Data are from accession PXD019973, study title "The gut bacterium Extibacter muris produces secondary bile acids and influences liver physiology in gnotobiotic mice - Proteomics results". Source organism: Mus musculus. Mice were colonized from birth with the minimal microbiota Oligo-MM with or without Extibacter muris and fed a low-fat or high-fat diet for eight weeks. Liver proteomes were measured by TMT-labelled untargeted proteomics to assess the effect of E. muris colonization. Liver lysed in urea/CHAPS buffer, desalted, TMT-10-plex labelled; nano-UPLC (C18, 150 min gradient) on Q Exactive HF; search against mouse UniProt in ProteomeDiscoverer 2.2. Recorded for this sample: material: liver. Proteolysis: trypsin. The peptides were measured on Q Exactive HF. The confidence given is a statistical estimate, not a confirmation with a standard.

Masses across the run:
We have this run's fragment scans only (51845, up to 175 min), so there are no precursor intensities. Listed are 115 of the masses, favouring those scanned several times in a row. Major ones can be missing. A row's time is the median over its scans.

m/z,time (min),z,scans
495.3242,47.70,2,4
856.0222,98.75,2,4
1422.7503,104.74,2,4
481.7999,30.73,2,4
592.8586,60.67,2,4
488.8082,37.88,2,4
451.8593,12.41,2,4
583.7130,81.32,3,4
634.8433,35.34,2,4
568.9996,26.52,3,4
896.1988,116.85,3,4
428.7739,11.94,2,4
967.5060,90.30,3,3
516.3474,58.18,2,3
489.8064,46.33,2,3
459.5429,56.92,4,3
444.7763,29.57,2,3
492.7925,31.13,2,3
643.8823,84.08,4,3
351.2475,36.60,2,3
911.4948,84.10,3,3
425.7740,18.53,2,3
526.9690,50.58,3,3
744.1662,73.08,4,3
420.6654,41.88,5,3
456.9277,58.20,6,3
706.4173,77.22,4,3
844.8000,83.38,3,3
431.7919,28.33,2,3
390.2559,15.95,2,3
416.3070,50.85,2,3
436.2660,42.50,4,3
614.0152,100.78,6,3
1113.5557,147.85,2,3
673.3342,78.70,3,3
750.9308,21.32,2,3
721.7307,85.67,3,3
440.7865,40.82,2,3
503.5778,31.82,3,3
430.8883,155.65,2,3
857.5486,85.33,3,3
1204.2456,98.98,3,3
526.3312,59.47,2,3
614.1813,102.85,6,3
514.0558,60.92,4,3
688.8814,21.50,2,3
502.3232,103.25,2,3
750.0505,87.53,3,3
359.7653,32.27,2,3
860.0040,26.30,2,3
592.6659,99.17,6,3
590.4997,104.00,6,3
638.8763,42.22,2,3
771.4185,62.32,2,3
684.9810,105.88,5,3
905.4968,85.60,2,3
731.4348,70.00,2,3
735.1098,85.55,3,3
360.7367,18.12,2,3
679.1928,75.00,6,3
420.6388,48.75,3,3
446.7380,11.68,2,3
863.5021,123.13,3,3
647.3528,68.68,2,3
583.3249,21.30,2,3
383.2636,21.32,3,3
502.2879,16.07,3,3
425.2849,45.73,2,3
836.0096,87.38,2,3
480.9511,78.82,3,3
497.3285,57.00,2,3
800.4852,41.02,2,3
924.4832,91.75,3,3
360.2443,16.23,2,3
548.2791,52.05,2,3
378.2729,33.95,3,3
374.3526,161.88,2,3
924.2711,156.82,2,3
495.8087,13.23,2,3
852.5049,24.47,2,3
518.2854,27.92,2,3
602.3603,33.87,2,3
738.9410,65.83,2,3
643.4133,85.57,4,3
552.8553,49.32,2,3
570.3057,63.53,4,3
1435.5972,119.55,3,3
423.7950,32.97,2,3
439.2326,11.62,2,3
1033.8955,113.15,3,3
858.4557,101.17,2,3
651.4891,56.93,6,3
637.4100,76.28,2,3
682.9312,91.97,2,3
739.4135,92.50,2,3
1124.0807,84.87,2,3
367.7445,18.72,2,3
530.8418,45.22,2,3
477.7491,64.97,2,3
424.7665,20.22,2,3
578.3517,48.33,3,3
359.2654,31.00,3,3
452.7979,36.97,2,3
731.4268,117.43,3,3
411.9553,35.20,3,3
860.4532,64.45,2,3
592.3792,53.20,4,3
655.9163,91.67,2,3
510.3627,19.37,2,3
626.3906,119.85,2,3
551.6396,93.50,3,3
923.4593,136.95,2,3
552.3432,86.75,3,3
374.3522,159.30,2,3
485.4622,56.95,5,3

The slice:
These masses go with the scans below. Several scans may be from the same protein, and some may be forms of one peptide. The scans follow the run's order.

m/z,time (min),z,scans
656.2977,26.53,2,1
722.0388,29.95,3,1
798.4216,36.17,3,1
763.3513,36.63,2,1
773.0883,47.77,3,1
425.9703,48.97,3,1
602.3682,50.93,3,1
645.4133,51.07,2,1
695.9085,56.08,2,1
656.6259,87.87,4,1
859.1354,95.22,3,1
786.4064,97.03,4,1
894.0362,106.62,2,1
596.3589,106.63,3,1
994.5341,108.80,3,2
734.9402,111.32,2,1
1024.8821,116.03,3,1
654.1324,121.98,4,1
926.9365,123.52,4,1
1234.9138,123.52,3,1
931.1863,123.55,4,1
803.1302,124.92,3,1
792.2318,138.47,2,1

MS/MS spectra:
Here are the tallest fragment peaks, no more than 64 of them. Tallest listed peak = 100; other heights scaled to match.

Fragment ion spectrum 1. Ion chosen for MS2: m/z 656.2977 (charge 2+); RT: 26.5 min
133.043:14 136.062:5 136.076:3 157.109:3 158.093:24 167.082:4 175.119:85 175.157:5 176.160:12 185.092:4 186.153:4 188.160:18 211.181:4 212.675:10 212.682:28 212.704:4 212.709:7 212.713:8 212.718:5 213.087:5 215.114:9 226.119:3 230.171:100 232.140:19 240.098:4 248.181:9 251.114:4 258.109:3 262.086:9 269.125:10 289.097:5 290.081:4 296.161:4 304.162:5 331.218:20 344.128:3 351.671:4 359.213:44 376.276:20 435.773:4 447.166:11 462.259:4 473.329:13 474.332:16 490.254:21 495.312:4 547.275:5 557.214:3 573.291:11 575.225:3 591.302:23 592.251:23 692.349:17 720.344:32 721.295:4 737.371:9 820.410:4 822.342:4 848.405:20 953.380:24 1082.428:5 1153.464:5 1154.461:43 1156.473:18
First choice: [TMT6plex]-EMTEQC[Carbamidomethyl]ER
Chance of being right: 0.99
Alternatives: none
Interpreted peaks:
133.04  Imm-C(cam)
157.11  y1-H2O
158.09  y1-NH3
175.12  y1
230.17  tag ion
240.10  internal EQ-H2O
258.11  internal EQ
262.09  internal C[Carbamidomethyl]E-CO
289.10  internal QC[Carbamidomethyl]
290.08  internal C[Carbamidomethyl]E
304.16  y2
331.22  a1
359.21  b1
447.17  y3-NH3
462.26  a2
490.25  b2
573.29  b3-H2O
575.23  y4-NH3
591.30  b3
592.25  y4
692.35  a4
720.34  b4
721.30  y5
820.41  a5
822.34  y6
848.41  b5
953.38  y7

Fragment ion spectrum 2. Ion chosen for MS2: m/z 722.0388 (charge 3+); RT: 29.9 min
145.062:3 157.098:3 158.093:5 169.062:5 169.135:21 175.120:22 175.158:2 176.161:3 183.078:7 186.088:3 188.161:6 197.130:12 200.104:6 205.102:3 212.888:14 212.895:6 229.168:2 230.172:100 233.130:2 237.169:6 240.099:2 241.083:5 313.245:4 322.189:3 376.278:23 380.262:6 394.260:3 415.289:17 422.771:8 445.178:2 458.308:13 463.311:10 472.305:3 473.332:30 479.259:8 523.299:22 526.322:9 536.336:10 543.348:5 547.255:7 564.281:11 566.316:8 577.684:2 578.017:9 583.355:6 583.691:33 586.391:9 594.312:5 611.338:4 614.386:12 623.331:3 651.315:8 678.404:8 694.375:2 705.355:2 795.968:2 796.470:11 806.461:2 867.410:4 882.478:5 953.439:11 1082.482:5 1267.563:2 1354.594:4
First choice: AQGK[TMT6plex]PVSGQESSQSPYER
Chance of being right: 0.90
Alternatives: none
Interpreted peaks:
158.09  y1-NH3
175.12  y1
183.08  b2-NH3
200.10  b2
230.17  tag ion
240.10  b3-NH3
547.26  y4-NH3
564.28  y4
586.39  a4
614.39  b4
651.32  y5
953.44  y8
1082.48  y9
1267.56  y11
1354.59  y12

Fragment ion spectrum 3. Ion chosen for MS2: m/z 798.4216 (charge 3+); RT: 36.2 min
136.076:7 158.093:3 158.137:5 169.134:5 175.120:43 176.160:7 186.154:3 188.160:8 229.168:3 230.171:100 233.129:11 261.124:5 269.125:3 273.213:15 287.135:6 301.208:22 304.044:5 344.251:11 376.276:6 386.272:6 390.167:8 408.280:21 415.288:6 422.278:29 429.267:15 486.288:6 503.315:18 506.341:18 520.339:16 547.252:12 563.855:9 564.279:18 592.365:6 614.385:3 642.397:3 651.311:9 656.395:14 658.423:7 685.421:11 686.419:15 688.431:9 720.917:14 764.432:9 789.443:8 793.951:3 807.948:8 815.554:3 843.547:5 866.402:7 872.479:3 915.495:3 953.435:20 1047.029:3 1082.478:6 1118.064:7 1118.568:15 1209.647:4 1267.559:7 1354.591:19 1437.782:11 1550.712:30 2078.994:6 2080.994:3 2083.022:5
Relative to scan 2, this peptide measures about 229.15 Da heavier. The peaks in common include scan 2's y1, y4, y5, y8, y9, y11 and y12. Moved by the same mass: that scan's b4 to 843.55.
First choice: [TMT6plex]-AQGK[TMT6plex]PVSGQESSQSPYER
Chance of being right: 0.99
Alternatives: none
Interpreted peaks:
136.08  Imm-Y
158.09  y1-NH3
175.12  y1
230.17  tag ion
233.13  internal PY-CO
261.12  internal PY
273.21  a1
287.14  y2-NH3
301.21  b1
390.17  internal PYE
415.29  internal GK[TMT6plex]
422.28  b4²⁺
429.27  b2
486.29  b3
520.34  b6²⁺
547.25  y4-NH3
563.86  b7²⁺
564.28  y4
592.37  b8²⁺
651.31  y5
656.40  b9²⁺
720.92  b10²⁺
764.43  b11²⁺
807.95  b12²⁺
815.55  a4
843.55  b4
866.40  y7
915.50  b14²⁺
953.44  y8
1047.03  y17²⁺
1082.48  y9
1267.56  y11
1354.59  y12
1550.71  y14

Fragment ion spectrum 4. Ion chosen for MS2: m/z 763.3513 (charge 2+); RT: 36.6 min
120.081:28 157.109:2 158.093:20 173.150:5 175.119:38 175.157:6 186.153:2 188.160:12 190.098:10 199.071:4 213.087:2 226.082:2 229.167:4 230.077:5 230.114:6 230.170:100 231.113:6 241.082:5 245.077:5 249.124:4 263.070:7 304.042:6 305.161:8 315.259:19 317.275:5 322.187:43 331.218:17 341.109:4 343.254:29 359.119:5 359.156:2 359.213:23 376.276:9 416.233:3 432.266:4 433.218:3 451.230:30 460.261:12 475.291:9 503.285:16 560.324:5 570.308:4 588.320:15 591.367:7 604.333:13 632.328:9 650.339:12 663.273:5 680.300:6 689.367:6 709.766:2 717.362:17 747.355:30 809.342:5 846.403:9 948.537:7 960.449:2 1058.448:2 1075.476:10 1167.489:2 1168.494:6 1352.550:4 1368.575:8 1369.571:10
First choice: [TMT6plex]-ETQEENDEFR
Chance of being right: 0.99
Alternatives: none
Interpreted peaks:
120.08  Imm-F
157.11  y1-H2O
158.09  y1-NH3
175.12  y1
230.08  internal ND
230.11  internal TQ
230.17  tag ion
245.08  internal DE
305.16  y2-NH3
322.19  y2
331.22  a1
341.11  internal END-H2O
359.12  internal END
359.16  internal TQE
359.21  b1
432.27  a2
433.22  y3-H2O
451.23  y3
460.26  b2
560.32  a3
570.31  b3-H2O
588.32  b3
663.27  y5-NH3
680.30  y5
689.37  a4
717.36  b4
809.34  y6
846.40  b5
960.45  b6
1058.45  b7-NH3
1075.48  b7
1167.49  y9

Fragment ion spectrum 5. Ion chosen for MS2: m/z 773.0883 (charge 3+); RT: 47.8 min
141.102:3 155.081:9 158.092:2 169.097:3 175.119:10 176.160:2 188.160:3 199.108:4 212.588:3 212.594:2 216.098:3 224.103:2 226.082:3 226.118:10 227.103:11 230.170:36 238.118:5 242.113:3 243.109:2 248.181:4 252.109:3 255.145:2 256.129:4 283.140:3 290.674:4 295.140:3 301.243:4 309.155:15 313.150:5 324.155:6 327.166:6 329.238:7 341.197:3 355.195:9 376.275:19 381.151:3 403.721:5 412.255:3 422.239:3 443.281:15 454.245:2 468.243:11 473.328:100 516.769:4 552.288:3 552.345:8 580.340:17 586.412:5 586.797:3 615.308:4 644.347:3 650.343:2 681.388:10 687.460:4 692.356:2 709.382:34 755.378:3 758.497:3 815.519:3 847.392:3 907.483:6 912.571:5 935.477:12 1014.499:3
First choice: [TMT6plex]-VNHEPEPASGASPGATIPK[TMT6plex]
Chance of being right: 0.99
Alternatives: none
Interpreted peaks:
141.10  internal PA-CO
155.08  internal PG
169.10  internal PA
199.11  internal EP-CO
216.10  internal ASG
224.10  internal SPG-H2O
226.12  internal PGA
227.10  internal EP
230.17  tag ion
238.12  internal PAS-H2O
242.11  internal SPG
252.11  internal NH
256.13  internal PAS
290.67  b3²⁺
301.24  a1
313.15  internal PASG
324.16  internal PEP
327.17  internal PGAT
329.24  b1
355.20  b4²⁺
376.28  y1
381.15  internal NHE
403.72  b5²⁺
443.28  b2
468.24  b6²⁺
473.33  y2
516.77  b7²⁺
552.29  b8²⁺
552.35  a3
580.34  b3
586.41  y3
586.80  b9-H2O²⁺
615.31  b10-H2O²⁺
681.39  a4
687.46  y4
692.36  b4-NH3
709.38  b4
758.50  y5
815.52  y6
907.48  a6
912.57  y7
935.48  b6

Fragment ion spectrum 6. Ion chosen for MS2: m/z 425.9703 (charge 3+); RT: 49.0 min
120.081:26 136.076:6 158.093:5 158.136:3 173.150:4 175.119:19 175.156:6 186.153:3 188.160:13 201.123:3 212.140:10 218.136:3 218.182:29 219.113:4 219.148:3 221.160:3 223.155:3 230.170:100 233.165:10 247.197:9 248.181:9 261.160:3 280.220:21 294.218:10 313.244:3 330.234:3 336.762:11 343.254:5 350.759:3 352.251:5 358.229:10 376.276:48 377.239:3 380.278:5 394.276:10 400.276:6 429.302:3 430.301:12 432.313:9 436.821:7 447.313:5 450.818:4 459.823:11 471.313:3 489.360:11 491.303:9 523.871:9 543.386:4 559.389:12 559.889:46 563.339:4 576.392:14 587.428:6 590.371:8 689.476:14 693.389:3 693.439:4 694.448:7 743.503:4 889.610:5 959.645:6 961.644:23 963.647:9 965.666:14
First choice: unidentified

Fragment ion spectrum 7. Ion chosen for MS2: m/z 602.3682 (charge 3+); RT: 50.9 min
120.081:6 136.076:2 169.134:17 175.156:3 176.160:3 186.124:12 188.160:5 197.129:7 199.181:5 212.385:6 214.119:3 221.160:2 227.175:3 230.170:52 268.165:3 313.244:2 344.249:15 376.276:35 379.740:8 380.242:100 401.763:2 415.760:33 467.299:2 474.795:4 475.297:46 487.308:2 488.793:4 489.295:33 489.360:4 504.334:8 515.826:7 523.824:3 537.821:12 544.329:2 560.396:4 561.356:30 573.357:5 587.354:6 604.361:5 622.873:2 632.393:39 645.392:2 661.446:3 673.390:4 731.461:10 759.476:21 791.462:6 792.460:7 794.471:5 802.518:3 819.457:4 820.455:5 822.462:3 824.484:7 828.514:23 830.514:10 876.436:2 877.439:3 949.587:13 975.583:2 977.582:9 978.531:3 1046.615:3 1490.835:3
First choice: [TMT6plex]-GK[TMT6plex]DAFPVAGQK[TMT6plex]
Chance of being right: 0.99
Alternatives: none
Interpreted peaks:
120.08  Imm-F
169.13  internal PV-CO
197.13  internal PV
230.17  tag ion
268.17  internal PVA
376.28  y1
380.24  b3²⁺
415.76  b4²⁺
487.31  y2-NH3
489.30  b5²⁺
504.33  y2
537.82  b6²⁺
544.33  y3-NH3
561.36  y3
587.35  b7²⁺
622.87  b8²⁺
632.39  y4
731.46  y5
759.48  b3
802.52  a4
828.51  y6
830.51  b4
949.59  a5
975.58  y7
977.58  b5
1046.62  y8

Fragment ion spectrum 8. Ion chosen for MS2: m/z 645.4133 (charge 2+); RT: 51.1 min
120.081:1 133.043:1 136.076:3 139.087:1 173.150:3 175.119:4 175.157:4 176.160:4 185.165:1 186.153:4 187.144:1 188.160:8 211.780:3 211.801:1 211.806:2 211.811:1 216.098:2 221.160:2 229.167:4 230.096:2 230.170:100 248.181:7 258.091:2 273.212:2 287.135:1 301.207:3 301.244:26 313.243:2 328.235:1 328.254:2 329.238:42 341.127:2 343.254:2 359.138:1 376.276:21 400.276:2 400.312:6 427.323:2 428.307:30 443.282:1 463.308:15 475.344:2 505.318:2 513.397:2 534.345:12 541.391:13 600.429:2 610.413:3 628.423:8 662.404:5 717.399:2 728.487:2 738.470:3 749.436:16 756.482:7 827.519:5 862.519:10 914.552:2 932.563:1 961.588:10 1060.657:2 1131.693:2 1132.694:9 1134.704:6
First choice: [TMT6plex]-VVLSQASK[TMT6plex]
Chance of being right: 0.99
Alternatives: none
Interpreted peaks:
216.10  internal SQ
230.17  tag ion
287.14  internal SQA
301.24  a1
329.24  b1
376.28  y1
400.31  a2
428.31  b2
463.31  y2
513.40  a3
534.35  y3
541.39  b3
600.43  a4
610.41  b4-H2O
628.42  b4
662.40  y4
728.49  a5
738.47  b5-H2O
749.44  y5
756.48  b5
827.52  b6
862.52  y6
914.55  b7
961.59  y7

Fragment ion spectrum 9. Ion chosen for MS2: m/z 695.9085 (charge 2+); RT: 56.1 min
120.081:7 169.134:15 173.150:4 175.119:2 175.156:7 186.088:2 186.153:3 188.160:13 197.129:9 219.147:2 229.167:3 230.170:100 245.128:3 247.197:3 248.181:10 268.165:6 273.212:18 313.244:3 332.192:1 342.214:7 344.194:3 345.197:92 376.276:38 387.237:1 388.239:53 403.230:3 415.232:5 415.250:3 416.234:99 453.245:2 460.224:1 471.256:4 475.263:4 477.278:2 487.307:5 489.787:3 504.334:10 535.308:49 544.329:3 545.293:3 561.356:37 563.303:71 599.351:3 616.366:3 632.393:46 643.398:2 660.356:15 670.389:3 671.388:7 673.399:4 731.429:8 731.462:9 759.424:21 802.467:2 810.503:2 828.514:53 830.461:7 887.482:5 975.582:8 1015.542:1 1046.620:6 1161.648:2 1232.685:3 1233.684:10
Against scan 7, the neutral mass is about 414.28 Da lighter. The peaks in common include that scan's y1, y2, y3, y4, y5, y6, y7 and y8. Shifted by that mass: that scan's b3 to 345.20 (b1 here), b4 to 416.23 (b2 here), b5 to 563.30 (b3 here).
First choice: [TMT6plex]-DAFPVAGQK[TMT6plex]
Chance of being right: 0.99
Alternatives: none
Interpreted peaks:
120.08  Imm-F
169.13  internal PV-CO
186.09  internal GQ
197.13  internal PV
230.17  tag ion
245.13  internal FP
268.17  internal PVA
344.19  internal FPV
345.20  b1
376.28  y1
388.24  a2
415.23  internal AFPV
416.23  b2
453.25  internal PVAGQ
487.31  y2-NH3
504.33  y2
535.31  a3
544.33  y3-NH3
545.29  b3-H2O
561.36  y3
563.30  b3
632.39  y4
660.36  b4
731.43  a5
731.46  y5
759.42  b5
802.47  a6
828.51  y6
830.46  b6
887.48  b7
975.58  y7
1015.54  b8
1046.62  y8

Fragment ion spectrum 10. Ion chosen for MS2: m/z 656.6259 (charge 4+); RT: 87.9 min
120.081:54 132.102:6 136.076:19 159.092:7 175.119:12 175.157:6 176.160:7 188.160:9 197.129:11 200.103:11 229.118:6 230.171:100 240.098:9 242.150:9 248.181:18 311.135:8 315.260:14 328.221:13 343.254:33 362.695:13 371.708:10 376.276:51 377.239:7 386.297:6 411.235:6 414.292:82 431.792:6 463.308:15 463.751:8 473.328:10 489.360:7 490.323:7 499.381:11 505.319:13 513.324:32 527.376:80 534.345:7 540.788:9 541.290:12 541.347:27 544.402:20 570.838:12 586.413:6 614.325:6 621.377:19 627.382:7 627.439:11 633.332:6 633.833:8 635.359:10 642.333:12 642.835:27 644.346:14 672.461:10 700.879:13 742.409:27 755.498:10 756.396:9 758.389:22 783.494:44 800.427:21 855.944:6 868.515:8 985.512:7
First choice: [TMT6plex]-LALQQLQAQMEDYK[TMT6plex]EK[TMT6plex]
Chance of being right: 0.99
Alternatives: none
Interpreted peaks:
136.08  Imm-Y
200.10  internal QA
230.17  tag ion
242.15  internal LQ
315.26  a1
343.25  b1
376.28  y1
386.30  a2
414.29  b2
431.79  y3²⁺
499.38  a3
505.32  y2
513.32  y4²⁺
527.38  b3
570.84  y5²⁺
635.36  y6²⁺
700.88  y7²⁺
755.50  a5
756.40  y8-NH3²⁺
783.49  b5
800.43  y9²⁺
855.94  y10-NH3²⁺

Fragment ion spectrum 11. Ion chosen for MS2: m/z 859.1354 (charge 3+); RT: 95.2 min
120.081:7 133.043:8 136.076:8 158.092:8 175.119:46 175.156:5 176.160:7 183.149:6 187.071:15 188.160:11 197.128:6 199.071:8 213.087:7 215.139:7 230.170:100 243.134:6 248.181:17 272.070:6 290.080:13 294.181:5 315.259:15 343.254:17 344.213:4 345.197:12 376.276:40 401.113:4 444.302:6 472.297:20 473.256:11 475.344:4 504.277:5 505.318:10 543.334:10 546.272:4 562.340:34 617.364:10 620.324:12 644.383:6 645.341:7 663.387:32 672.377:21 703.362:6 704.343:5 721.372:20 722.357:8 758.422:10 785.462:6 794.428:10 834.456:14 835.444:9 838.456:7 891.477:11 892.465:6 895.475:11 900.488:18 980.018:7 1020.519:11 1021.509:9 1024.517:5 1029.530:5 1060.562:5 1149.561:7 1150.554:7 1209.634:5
First choice: [TMT6plex]-LEAELDEEK[TMT6plex]NTVELLTDR
Chance of being right: 0.99
Alternatives: none
Interpreted peaks:
158.09  y1-NH3
175.12  y1
230.17  tag ion
315.26  a1
343.25  b1
444.30  a2
472.30  b2
504.28  y4
543.33  b3
617.36  y5
644.38  a4
672.38  b4
758.42  b9²⁺
785.46  b5
838.46  y12²⁺
900.49  b6
980.02  b13²⁺
1029.53  b7
1060.56  y9

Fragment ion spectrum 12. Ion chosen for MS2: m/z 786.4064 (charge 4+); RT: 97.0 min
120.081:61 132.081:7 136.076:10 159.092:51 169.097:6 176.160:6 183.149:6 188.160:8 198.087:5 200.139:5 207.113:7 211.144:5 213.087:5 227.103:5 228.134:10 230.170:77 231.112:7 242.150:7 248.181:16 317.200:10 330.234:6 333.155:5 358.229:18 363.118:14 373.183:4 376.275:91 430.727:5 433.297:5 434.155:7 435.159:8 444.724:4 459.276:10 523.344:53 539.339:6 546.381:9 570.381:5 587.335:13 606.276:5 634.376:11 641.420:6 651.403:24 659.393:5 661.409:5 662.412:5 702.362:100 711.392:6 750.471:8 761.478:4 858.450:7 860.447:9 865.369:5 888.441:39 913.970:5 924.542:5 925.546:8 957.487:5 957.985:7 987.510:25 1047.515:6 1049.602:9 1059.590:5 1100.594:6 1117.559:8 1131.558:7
First choice: [TMT6plex]-QTQDWVLQSFEETRDPAMVQFK[TMT6plex] as its M+1 isotope
Chance of being right: 0.90
Alternatives: [TMT6plex]-QTQDWVLQ[Deamidated]SFEETRDPAMVQFK[TMT6plex] 0.10
Interpreted peaks, assuming the first:
120.08  Imm-F
159.09  Imm-W
169.10  internal PA
200.14  internal VQ-CO
213.09  internal DP
228.13  internal VQ
230.17  tag ion
242.15  internal LQ
330.23  a1
358.23  b1
373.18  internal TRD
376.28  y1
459.28  b2
523.34  y2
587.34  b3
634.38  y3-NH3
651.40  y3
702.36  b4
711.39  y10²⁺
750.47  y4
860.45  a5
888.44  b5
913.97  y13²⁺
957.49  y14²⁺
957.99  y14²⁺ M+1
987.51  b6
1049.60  y7
1100.59  b7

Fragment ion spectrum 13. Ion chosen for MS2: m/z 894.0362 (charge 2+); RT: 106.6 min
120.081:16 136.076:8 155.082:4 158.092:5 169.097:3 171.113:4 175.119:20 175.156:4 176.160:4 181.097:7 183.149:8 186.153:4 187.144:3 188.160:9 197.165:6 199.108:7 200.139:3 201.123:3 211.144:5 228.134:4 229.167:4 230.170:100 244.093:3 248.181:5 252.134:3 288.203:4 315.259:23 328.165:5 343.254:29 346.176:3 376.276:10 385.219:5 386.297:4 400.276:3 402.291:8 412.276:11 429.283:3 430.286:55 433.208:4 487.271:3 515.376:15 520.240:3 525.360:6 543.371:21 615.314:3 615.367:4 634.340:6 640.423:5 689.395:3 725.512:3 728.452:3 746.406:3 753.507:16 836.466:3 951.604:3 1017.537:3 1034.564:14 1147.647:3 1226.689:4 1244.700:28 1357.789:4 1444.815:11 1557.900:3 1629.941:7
First choice: [TMT6plex]-ISLPLPTFSSLNLR
Chance of being right: 0.99
Alternatives: none
Interpreted peaks:
120.08  Imm-F
158.09  y1-NH3
171.11  internal PT-CO
175.12  y1
181.10  internal PT-H2O
183.15  internal LP-CO
199.11  internal PT
200.14  internal LN-CO
201.12  internal SL
211.14  internal LP
228.13  internal LN
230.17  tag ion
288.20  y2
315.26  a1
328.17  internal PTF-H2O
343.25  b1
346.18  internal PTF
385.22  y3-NH3
402.29  a2
412.28  b2-H2O
430.29  b2
433.21  internal PTFS
515.38  a3
520.24  internal PTFSS
525.36  b3-H2O
543.37  b3
640.42  b4
689.40  y6
725.51  a5
753.51  b5
836.47  y7
951.60  b7
1017.54  y9-NH3
1034.56  y9
1147.65  y10
1226.69  y11-H2O
1244.70  y11
1357.79  y12
1444.82  y13

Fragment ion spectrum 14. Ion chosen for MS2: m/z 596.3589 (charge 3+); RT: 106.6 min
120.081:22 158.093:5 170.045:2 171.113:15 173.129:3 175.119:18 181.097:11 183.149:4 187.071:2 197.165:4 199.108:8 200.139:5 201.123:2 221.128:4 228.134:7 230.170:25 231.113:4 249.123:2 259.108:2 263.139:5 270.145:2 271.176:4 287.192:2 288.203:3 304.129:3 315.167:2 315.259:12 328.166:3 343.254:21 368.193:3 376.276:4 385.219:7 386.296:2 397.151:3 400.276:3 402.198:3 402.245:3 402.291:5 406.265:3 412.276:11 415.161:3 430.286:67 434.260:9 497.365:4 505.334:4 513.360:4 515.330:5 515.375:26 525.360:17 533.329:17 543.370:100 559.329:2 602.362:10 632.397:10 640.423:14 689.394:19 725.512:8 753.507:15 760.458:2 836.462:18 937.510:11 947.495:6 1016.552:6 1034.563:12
Same neutral mass as scan 13, at another charge and at about the same time. Recurring here: scan 13's b3, b4, b5, y1, y2, y6, y7 and y9.
First choice: [TMT6plex]-ISLPLPTFSSLNLR
Chance of being right: 0.99
Alternatives: none
Interpreted peaks:
120.08  Imm-F
158.09  y1-NH3
171.11  internal PT-CO
173.13  internal SL-CO
175.12  y1
181.10  internal PT-H2O
199.11  internal PT
200.14  internal LN-CO
201.12  internal SL
221.13  internal TF-CO
228.13  internal LN
230.17  tag ion
231.11  internal TF-H2O
249.12  internal TF
271.18  y2-NH3
288.20  y2
315.17  internal SLN
315.26  a1
343.25  b1
385.22  y3-NH3
402.20  internal SSLN
402.25  y3
402.29  a2
412.28  b2-H2O
430.29  b2
515.33  y4
515.38  a3
525.36  b3-H2O
543.37  b3
602.36  y5
640.42  b4
689.39  y6
725.51  a5
753.51  b5
836.46  y7
937.51  y8
1016.55  y9-H2O
1034.56  y9

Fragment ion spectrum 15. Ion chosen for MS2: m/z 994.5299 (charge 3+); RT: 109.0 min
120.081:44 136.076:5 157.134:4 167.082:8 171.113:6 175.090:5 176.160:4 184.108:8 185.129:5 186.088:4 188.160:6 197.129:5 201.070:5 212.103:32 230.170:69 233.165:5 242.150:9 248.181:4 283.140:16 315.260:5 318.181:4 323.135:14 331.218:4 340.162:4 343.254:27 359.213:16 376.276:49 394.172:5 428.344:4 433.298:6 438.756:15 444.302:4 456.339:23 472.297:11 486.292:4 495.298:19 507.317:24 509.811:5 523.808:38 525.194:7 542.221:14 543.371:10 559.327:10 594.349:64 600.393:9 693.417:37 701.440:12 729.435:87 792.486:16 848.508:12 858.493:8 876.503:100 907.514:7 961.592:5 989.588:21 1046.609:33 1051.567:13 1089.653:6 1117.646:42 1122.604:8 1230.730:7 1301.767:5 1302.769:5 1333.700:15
First choice: [TMT6plex]-LISGEFIGALAMSEPNAGSDVVSMK[TMT6plex]
Chance of being right: 0.99
Alternatives: none
Interpreted peaks:
120.08  Imm-F
157.13  internal AL-CO
171.11  internal IG
184.11  internal PN-CO
185.13  internal AL
186.09  internal NA
212.10  internal PN
230.17  tag ion
242.15  internal IGA
283.14  internal PNA
315.26  a1
318.18  internal FIG
340.16  internal PNAG
343.25  b1
376.28  y1
428.34  a2
456.34  b2
507.32  y2
542.22  internal PNAGSD
543.37  b3
594.35  y3
600.39  b4
693.42  y4
701.44  a5
729.44  b5
792.49  y5
848.51  a6
858.49  b6-H2O
876.50  b6
907.51  y6
961.59  a7
989.59  b7
1046.61  b8
1051.57  y8
1089.65  a9
1117.65  b9
1122.60  y9
1230.73  b10
1301.77  b11
1302.77  b11 M+1
1333.70  y11

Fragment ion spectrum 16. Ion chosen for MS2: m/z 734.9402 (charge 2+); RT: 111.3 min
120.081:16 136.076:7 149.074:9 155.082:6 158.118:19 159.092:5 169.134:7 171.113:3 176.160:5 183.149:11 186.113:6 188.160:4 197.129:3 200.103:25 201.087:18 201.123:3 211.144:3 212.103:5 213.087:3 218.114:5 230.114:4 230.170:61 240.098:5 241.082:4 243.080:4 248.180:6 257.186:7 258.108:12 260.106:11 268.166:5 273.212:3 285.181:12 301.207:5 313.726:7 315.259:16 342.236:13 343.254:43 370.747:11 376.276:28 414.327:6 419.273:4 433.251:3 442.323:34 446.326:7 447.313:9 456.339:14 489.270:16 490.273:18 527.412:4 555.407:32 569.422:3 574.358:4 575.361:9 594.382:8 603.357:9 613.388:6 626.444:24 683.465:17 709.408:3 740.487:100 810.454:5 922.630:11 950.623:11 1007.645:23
First choice: [TMT6plex]-LVLAGGPLGIMQA
Chance of being right: 0.99
Alternatives: none
Interpreted peaks:
155.08  internal GP
171.11  internal LG
183.15  internal PL-CO
200.10  y2-H2O
201.09  y2-NH3
211.14  internal PL
212.10  internal GGP
218.11  y2
230.17  tag ion
260.11  internal MQ
268.17  internal GPL
315.26  a1
343.25  b1
414.33  a2
442.32  b2
527.41  a3
555.41  b3
626.44  b4
683.47  b5
740.49  b6
922.63  a8
950.62  b8
1007.65  b9

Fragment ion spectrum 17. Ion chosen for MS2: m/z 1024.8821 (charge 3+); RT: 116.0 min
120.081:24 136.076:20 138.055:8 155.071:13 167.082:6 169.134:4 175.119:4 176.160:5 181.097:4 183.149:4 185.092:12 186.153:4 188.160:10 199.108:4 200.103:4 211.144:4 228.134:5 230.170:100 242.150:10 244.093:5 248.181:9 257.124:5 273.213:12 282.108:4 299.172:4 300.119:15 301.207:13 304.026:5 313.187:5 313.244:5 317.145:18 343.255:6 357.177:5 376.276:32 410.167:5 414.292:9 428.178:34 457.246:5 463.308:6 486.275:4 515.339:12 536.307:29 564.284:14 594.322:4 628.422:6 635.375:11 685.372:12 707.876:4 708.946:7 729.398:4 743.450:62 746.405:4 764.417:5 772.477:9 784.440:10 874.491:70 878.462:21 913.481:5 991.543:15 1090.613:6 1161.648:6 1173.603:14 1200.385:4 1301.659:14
First choice: [TMT6plex]-IATLDMPSDQIAANLQAVINEVC[Carbamidomethyl]K[TMT6plex]
Chance of being right: 0.90
Alternatives: none
Interpreted peaks:
167.08  internal PS-H2O
185.09  internal PS
200.10  internal QA
228.13  internal NL
230.17  tag ion
242.15  internal QI
244.09  internal DQ
257.12  internal AAN
282.11  internal PSD-H2O
299.17  internal ANL
300.12  internal PSD
313.19  internal QIA
343.26  b1
357.18  internal DQI
376.28  y1
414.29  b2
428.18  internal PSDQ
515.34  b3
536.31  y2
628.42  b4
635.38  y3
743.45  b5
746.41  y4-H2O
764.42  y4
874.49  b6
878.46  y5
991.54  y6
1090.61  y7
1161.65  y8
1173.60  b9
1301.66  b10

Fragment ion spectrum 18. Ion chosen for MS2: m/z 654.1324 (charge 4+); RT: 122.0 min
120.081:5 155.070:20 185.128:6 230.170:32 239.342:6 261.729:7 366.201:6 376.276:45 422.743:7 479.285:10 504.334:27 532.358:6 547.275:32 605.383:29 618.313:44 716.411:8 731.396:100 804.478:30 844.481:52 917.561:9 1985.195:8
First choice: [TMT6plex]-MADAIILAIAGGQELLAQTQK[TMT6plex]
Chance of being right: 0.90
Alternatives: none
Interpreted peaks:
185.13  internal AI
230.17  tag ion
376.28  y1
504.33  y2
547.28  b3
605.38  y3
618.31  b4
716.41  y4-NH3
731.40  b5
804.48  y5
844.48  b6
917.56  y6

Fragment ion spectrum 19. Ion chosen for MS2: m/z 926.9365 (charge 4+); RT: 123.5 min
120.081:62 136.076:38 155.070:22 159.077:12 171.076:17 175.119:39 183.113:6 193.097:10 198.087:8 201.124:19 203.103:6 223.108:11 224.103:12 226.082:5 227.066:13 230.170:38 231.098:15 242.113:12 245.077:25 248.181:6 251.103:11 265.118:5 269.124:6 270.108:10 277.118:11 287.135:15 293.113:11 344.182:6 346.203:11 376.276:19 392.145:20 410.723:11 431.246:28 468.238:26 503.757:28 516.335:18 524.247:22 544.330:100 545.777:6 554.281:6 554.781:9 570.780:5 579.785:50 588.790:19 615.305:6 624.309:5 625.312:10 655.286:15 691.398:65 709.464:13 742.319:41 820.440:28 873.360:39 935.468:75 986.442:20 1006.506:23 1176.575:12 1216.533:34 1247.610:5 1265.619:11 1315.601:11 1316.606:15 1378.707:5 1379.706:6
First choice: [TMT6plex]-SNLFEDATSALVTGQSYENMVTEIMSMGYER as its M+2 isotope
Chance of being right: 0.95
Alternatives: none
Interpreted peaks:
120.08  Imm-F
136.08  Imm-Y
159.08  internal SA
175.12  y1
183.11  internal VT-H2O
201.12  internal VT
203.10  internal TE-CO
223.11  internal SY-CO
227.07  internal ED-H2O
230.17  tag ion
231.10  internal TE
245.08  internal ED
251.10  internal SY
265.12  internal YE-CO
277.12  internal FE
287.14  y2-NH3
293.11  internal YE
344.18  internal TEI
392.15  internal FED
431.25  b2
516.34  a3
524.25  y4
544.33  b3
655.29  y5
691.40  b4
742.32  y6
820.44  b5
873.36  y7
935.47  b6
986.44  y8
1006.51  b7
1176.58  b9-H2O
1216.53  y10
1247.61  b10-H2O
1265.62  b10
1315.60  y11
1316.61  y11 M+1
1378.71  b11
1379.71  b11 M+1

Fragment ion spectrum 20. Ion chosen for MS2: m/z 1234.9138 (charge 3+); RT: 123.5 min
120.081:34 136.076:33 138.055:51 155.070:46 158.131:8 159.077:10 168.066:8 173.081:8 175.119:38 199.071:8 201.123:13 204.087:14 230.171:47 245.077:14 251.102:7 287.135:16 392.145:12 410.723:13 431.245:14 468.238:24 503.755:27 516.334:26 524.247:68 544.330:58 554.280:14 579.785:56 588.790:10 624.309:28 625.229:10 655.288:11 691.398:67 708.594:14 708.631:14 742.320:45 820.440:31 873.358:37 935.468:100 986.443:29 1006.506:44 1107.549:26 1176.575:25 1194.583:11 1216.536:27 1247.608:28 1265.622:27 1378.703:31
First choice: [TMT6plex]-SNLFEDATSALVTGQSYENMVTEIMSMGYER
Chance of being right: 0.99
Alternatives: none
Interpreted peaks:
120.08  Imm-F
136.08  Imm-Y
159.08  internal SA
175.12  y1
201.12  internal VT
230.17  tag ion
245.08  internal ED
251.10  internal SY
287.14  y2-NH3
392.15  internal FED
431.25  b2
516.33  a3
524.25  y4
544.33  b3
655.29  y5
691.40  b4
742.32  y6
820.44  b5
873.36  y7
935.47  b6
986.44  y8
1006.51  b7
1107.55  b8
1176.58  b9-H2O
1194.58  b9
1216.54  y10
1247.61  b10-H2O
1265.62  b10
1378.70  b11

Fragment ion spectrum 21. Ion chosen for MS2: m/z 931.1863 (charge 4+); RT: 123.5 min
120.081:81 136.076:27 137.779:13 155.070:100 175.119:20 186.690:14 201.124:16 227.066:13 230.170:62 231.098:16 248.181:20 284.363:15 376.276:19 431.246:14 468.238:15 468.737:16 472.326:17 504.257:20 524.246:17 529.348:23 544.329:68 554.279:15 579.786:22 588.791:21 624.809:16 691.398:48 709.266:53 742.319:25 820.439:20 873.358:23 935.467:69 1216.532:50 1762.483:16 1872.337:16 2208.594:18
First choice: [TMT6plex]-SNLFEDATSALVTGQSYENM[Oxidation]VTEIMSMGYER as its M+3 isotope
Chance of being right: 0.85
Alternatives: none
Interpreted peaks:
120.08  Imm-F
136.08  Imm-Y
175.12  y1
201.12  internal VT
230.17  tag ion
231.10  internal TE
431.25  b2
524.25  y4
544.33  b3
691.40  b4
742.32  y6
820.44  b5
873.36  y7
935.47  b6
1216.53  y10

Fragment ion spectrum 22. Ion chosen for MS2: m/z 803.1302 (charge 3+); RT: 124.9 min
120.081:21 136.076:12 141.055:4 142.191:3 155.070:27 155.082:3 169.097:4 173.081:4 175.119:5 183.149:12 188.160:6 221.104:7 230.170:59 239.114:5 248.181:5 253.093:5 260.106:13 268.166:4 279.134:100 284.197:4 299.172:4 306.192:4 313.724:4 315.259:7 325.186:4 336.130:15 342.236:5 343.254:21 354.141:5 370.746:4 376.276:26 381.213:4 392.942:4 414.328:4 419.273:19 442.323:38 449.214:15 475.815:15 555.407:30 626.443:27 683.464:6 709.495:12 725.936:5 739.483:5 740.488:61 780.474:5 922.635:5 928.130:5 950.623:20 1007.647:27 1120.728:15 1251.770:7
Relative to scan 16, this peptide measures about 938.50 Da heavier. The peaks in common include that scan's b1, b2, b3, b4, b5, b6, b8 and b9.
First choice: [TMT6plex]-LVLAGGPLGIMQAVLDHTIPY
Chance of being right: 0.99
Alternatives: none
Interpreted peaks:
136.08  Imm-Y
155.08  internal GP
221.10  internal HT-H2O
230.17  tag ion
239.11  internal HT
253.09  internal DH
260.11  internal MQ
268.17  internal GPL
279.13  y2
284.20  internal VLA
299.17  internal QAV
315.26  a1
325.19  internal GGPL
336.13  internal DHT-H2O
343.25  b1
354.14  internal DHT
414.33  a2
442.32  b2
555.41  b3
626.44  b4
683.46  b5
740.49  b6
922.64  a8
950.62  b8
1007.65  b9
1120.73  b10
1251.77  b11

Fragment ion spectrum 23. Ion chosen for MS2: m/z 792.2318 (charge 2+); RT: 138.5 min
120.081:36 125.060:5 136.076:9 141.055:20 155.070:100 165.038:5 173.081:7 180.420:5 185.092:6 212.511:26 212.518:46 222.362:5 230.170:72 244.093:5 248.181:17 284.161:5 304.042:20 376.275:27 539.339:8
First choice: no confident match

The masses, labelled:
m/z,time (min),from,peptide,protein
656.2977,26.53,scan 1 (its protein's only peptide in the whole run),[TMT6plex]-EMTEQC[Carbamidomethyl]ER,Trip11 (rests on one peptide)
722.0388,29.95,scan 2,AQGK[TMT6plex]PVSGQESSQSPYER,Sec31a
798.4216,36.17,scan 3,[TMT6plex]-AQGK[TMT6plex]PVSGQESSQSPYER,Sec31a
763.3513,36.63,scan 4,[TMT6plex]-ETQEENDEFR,Cgn
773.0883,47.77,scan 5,[TMT6plex]-VNHEPEPASGASPGATIPK[TMT6plex],Bin1
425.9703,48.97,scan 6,no label,-
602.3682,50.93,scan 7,[TMT6plex]-GK[TMT6plex]DAFPVAGQK[TMT6plex],Rad23b
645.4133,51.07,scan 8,[TMT6plex]-VVLSQASK[TMT6plex],Sec31a
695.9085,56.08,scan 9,[TMT6plex]-DAFPVAGQK[TMT6plex],Rad23b (or a close relative)
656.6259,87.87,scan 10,[TMT6plex]-LALQQLQAQMEDYK[TMT6plex]EK[TMT6plex],Cgn
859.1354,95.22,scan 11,[TMT6plex]-LEAELDEEK[TMT6plex]NTVELLTDR,Cgn
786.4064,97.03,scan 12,[TMT6plex]-QTQDWVLQSFEETRDPAMVQFK[TMT6plex] as its M+1 isotope,Cgn
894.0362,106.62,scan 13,[TMT6plex]-ISLPLPTFSSLNLR,Vim
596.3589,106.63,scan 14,[TMT6plex]-ISLPLPTFSSLNLR,Vim
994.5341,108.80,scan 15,[TMT6plex]-LISGEFIGALAMSEPNAGSDVVSMK[TMT6plex],Ivd
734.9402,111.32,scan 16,[TMT6plex]-LVLAGGPLGIMQA,Ivd
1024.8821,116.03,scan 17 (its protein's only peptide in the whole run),[TMT6plex]-IATLDMPSDQIAANLQAVINEVC[Carbamidomethyl]K[TMT6plex],Mrpl1 (rests on one peptide)
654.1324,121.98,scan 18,[TMT6plex]-MADAIILAIAGGQELLAQTQK[TMT6plex],Sec31a
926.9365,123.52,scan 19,[TMT6plex]-SNLFEDATSALVTGQSYENMVTEIMSMGYER as its M+2 isotope,Rad23b
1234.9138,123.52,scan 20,[TMT6plex]-SNLFEDATSALVTGQSYENMVTEIMSMGYER,Rad23b
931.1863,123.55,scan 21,[TMT6plex]-SNLFEDATSALVTGQSYENM[Oxidation]VTEIMSMGYER as its M+3 isotope,Rad23b
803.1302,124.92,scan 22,[TMT6plex]-LVLAGGPLGIMQAVLDHTIPY,Ivd
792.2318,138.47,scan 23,no label,-

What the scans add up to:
- Scans 2, 3, 8 and 18: 3 peptides of Protein transport protein Sec31A (Sec31a, Q3UPL0). These scans cover residues 594-614, 788-805 and 1220-1227 of its 1230 residues.
- Scans 4, 10, 11 and 12: 4 peptides of Cingulin (Cgn, P59242). These scans cover residues 260-281, 715-724, 855-870 and 962-979 of its 1191 residues.
- Scans 7, 9, 19, 20 and 21: 3 peptides of UV excision repair protein RAD23 homolog B (Rad23b, P54728). These scans cover residues 35-45 and 174-204 of its 416 residues. 1 of the peptides could also come from a close relative.
- Scans 15, 16 and 22: 3 peptides of Isovaleryl-CoA dehydrogenase, mitochondrial (Ivd, Q9JHI5). These scans cover residues 154-178 and 286-306 of its 424 residues.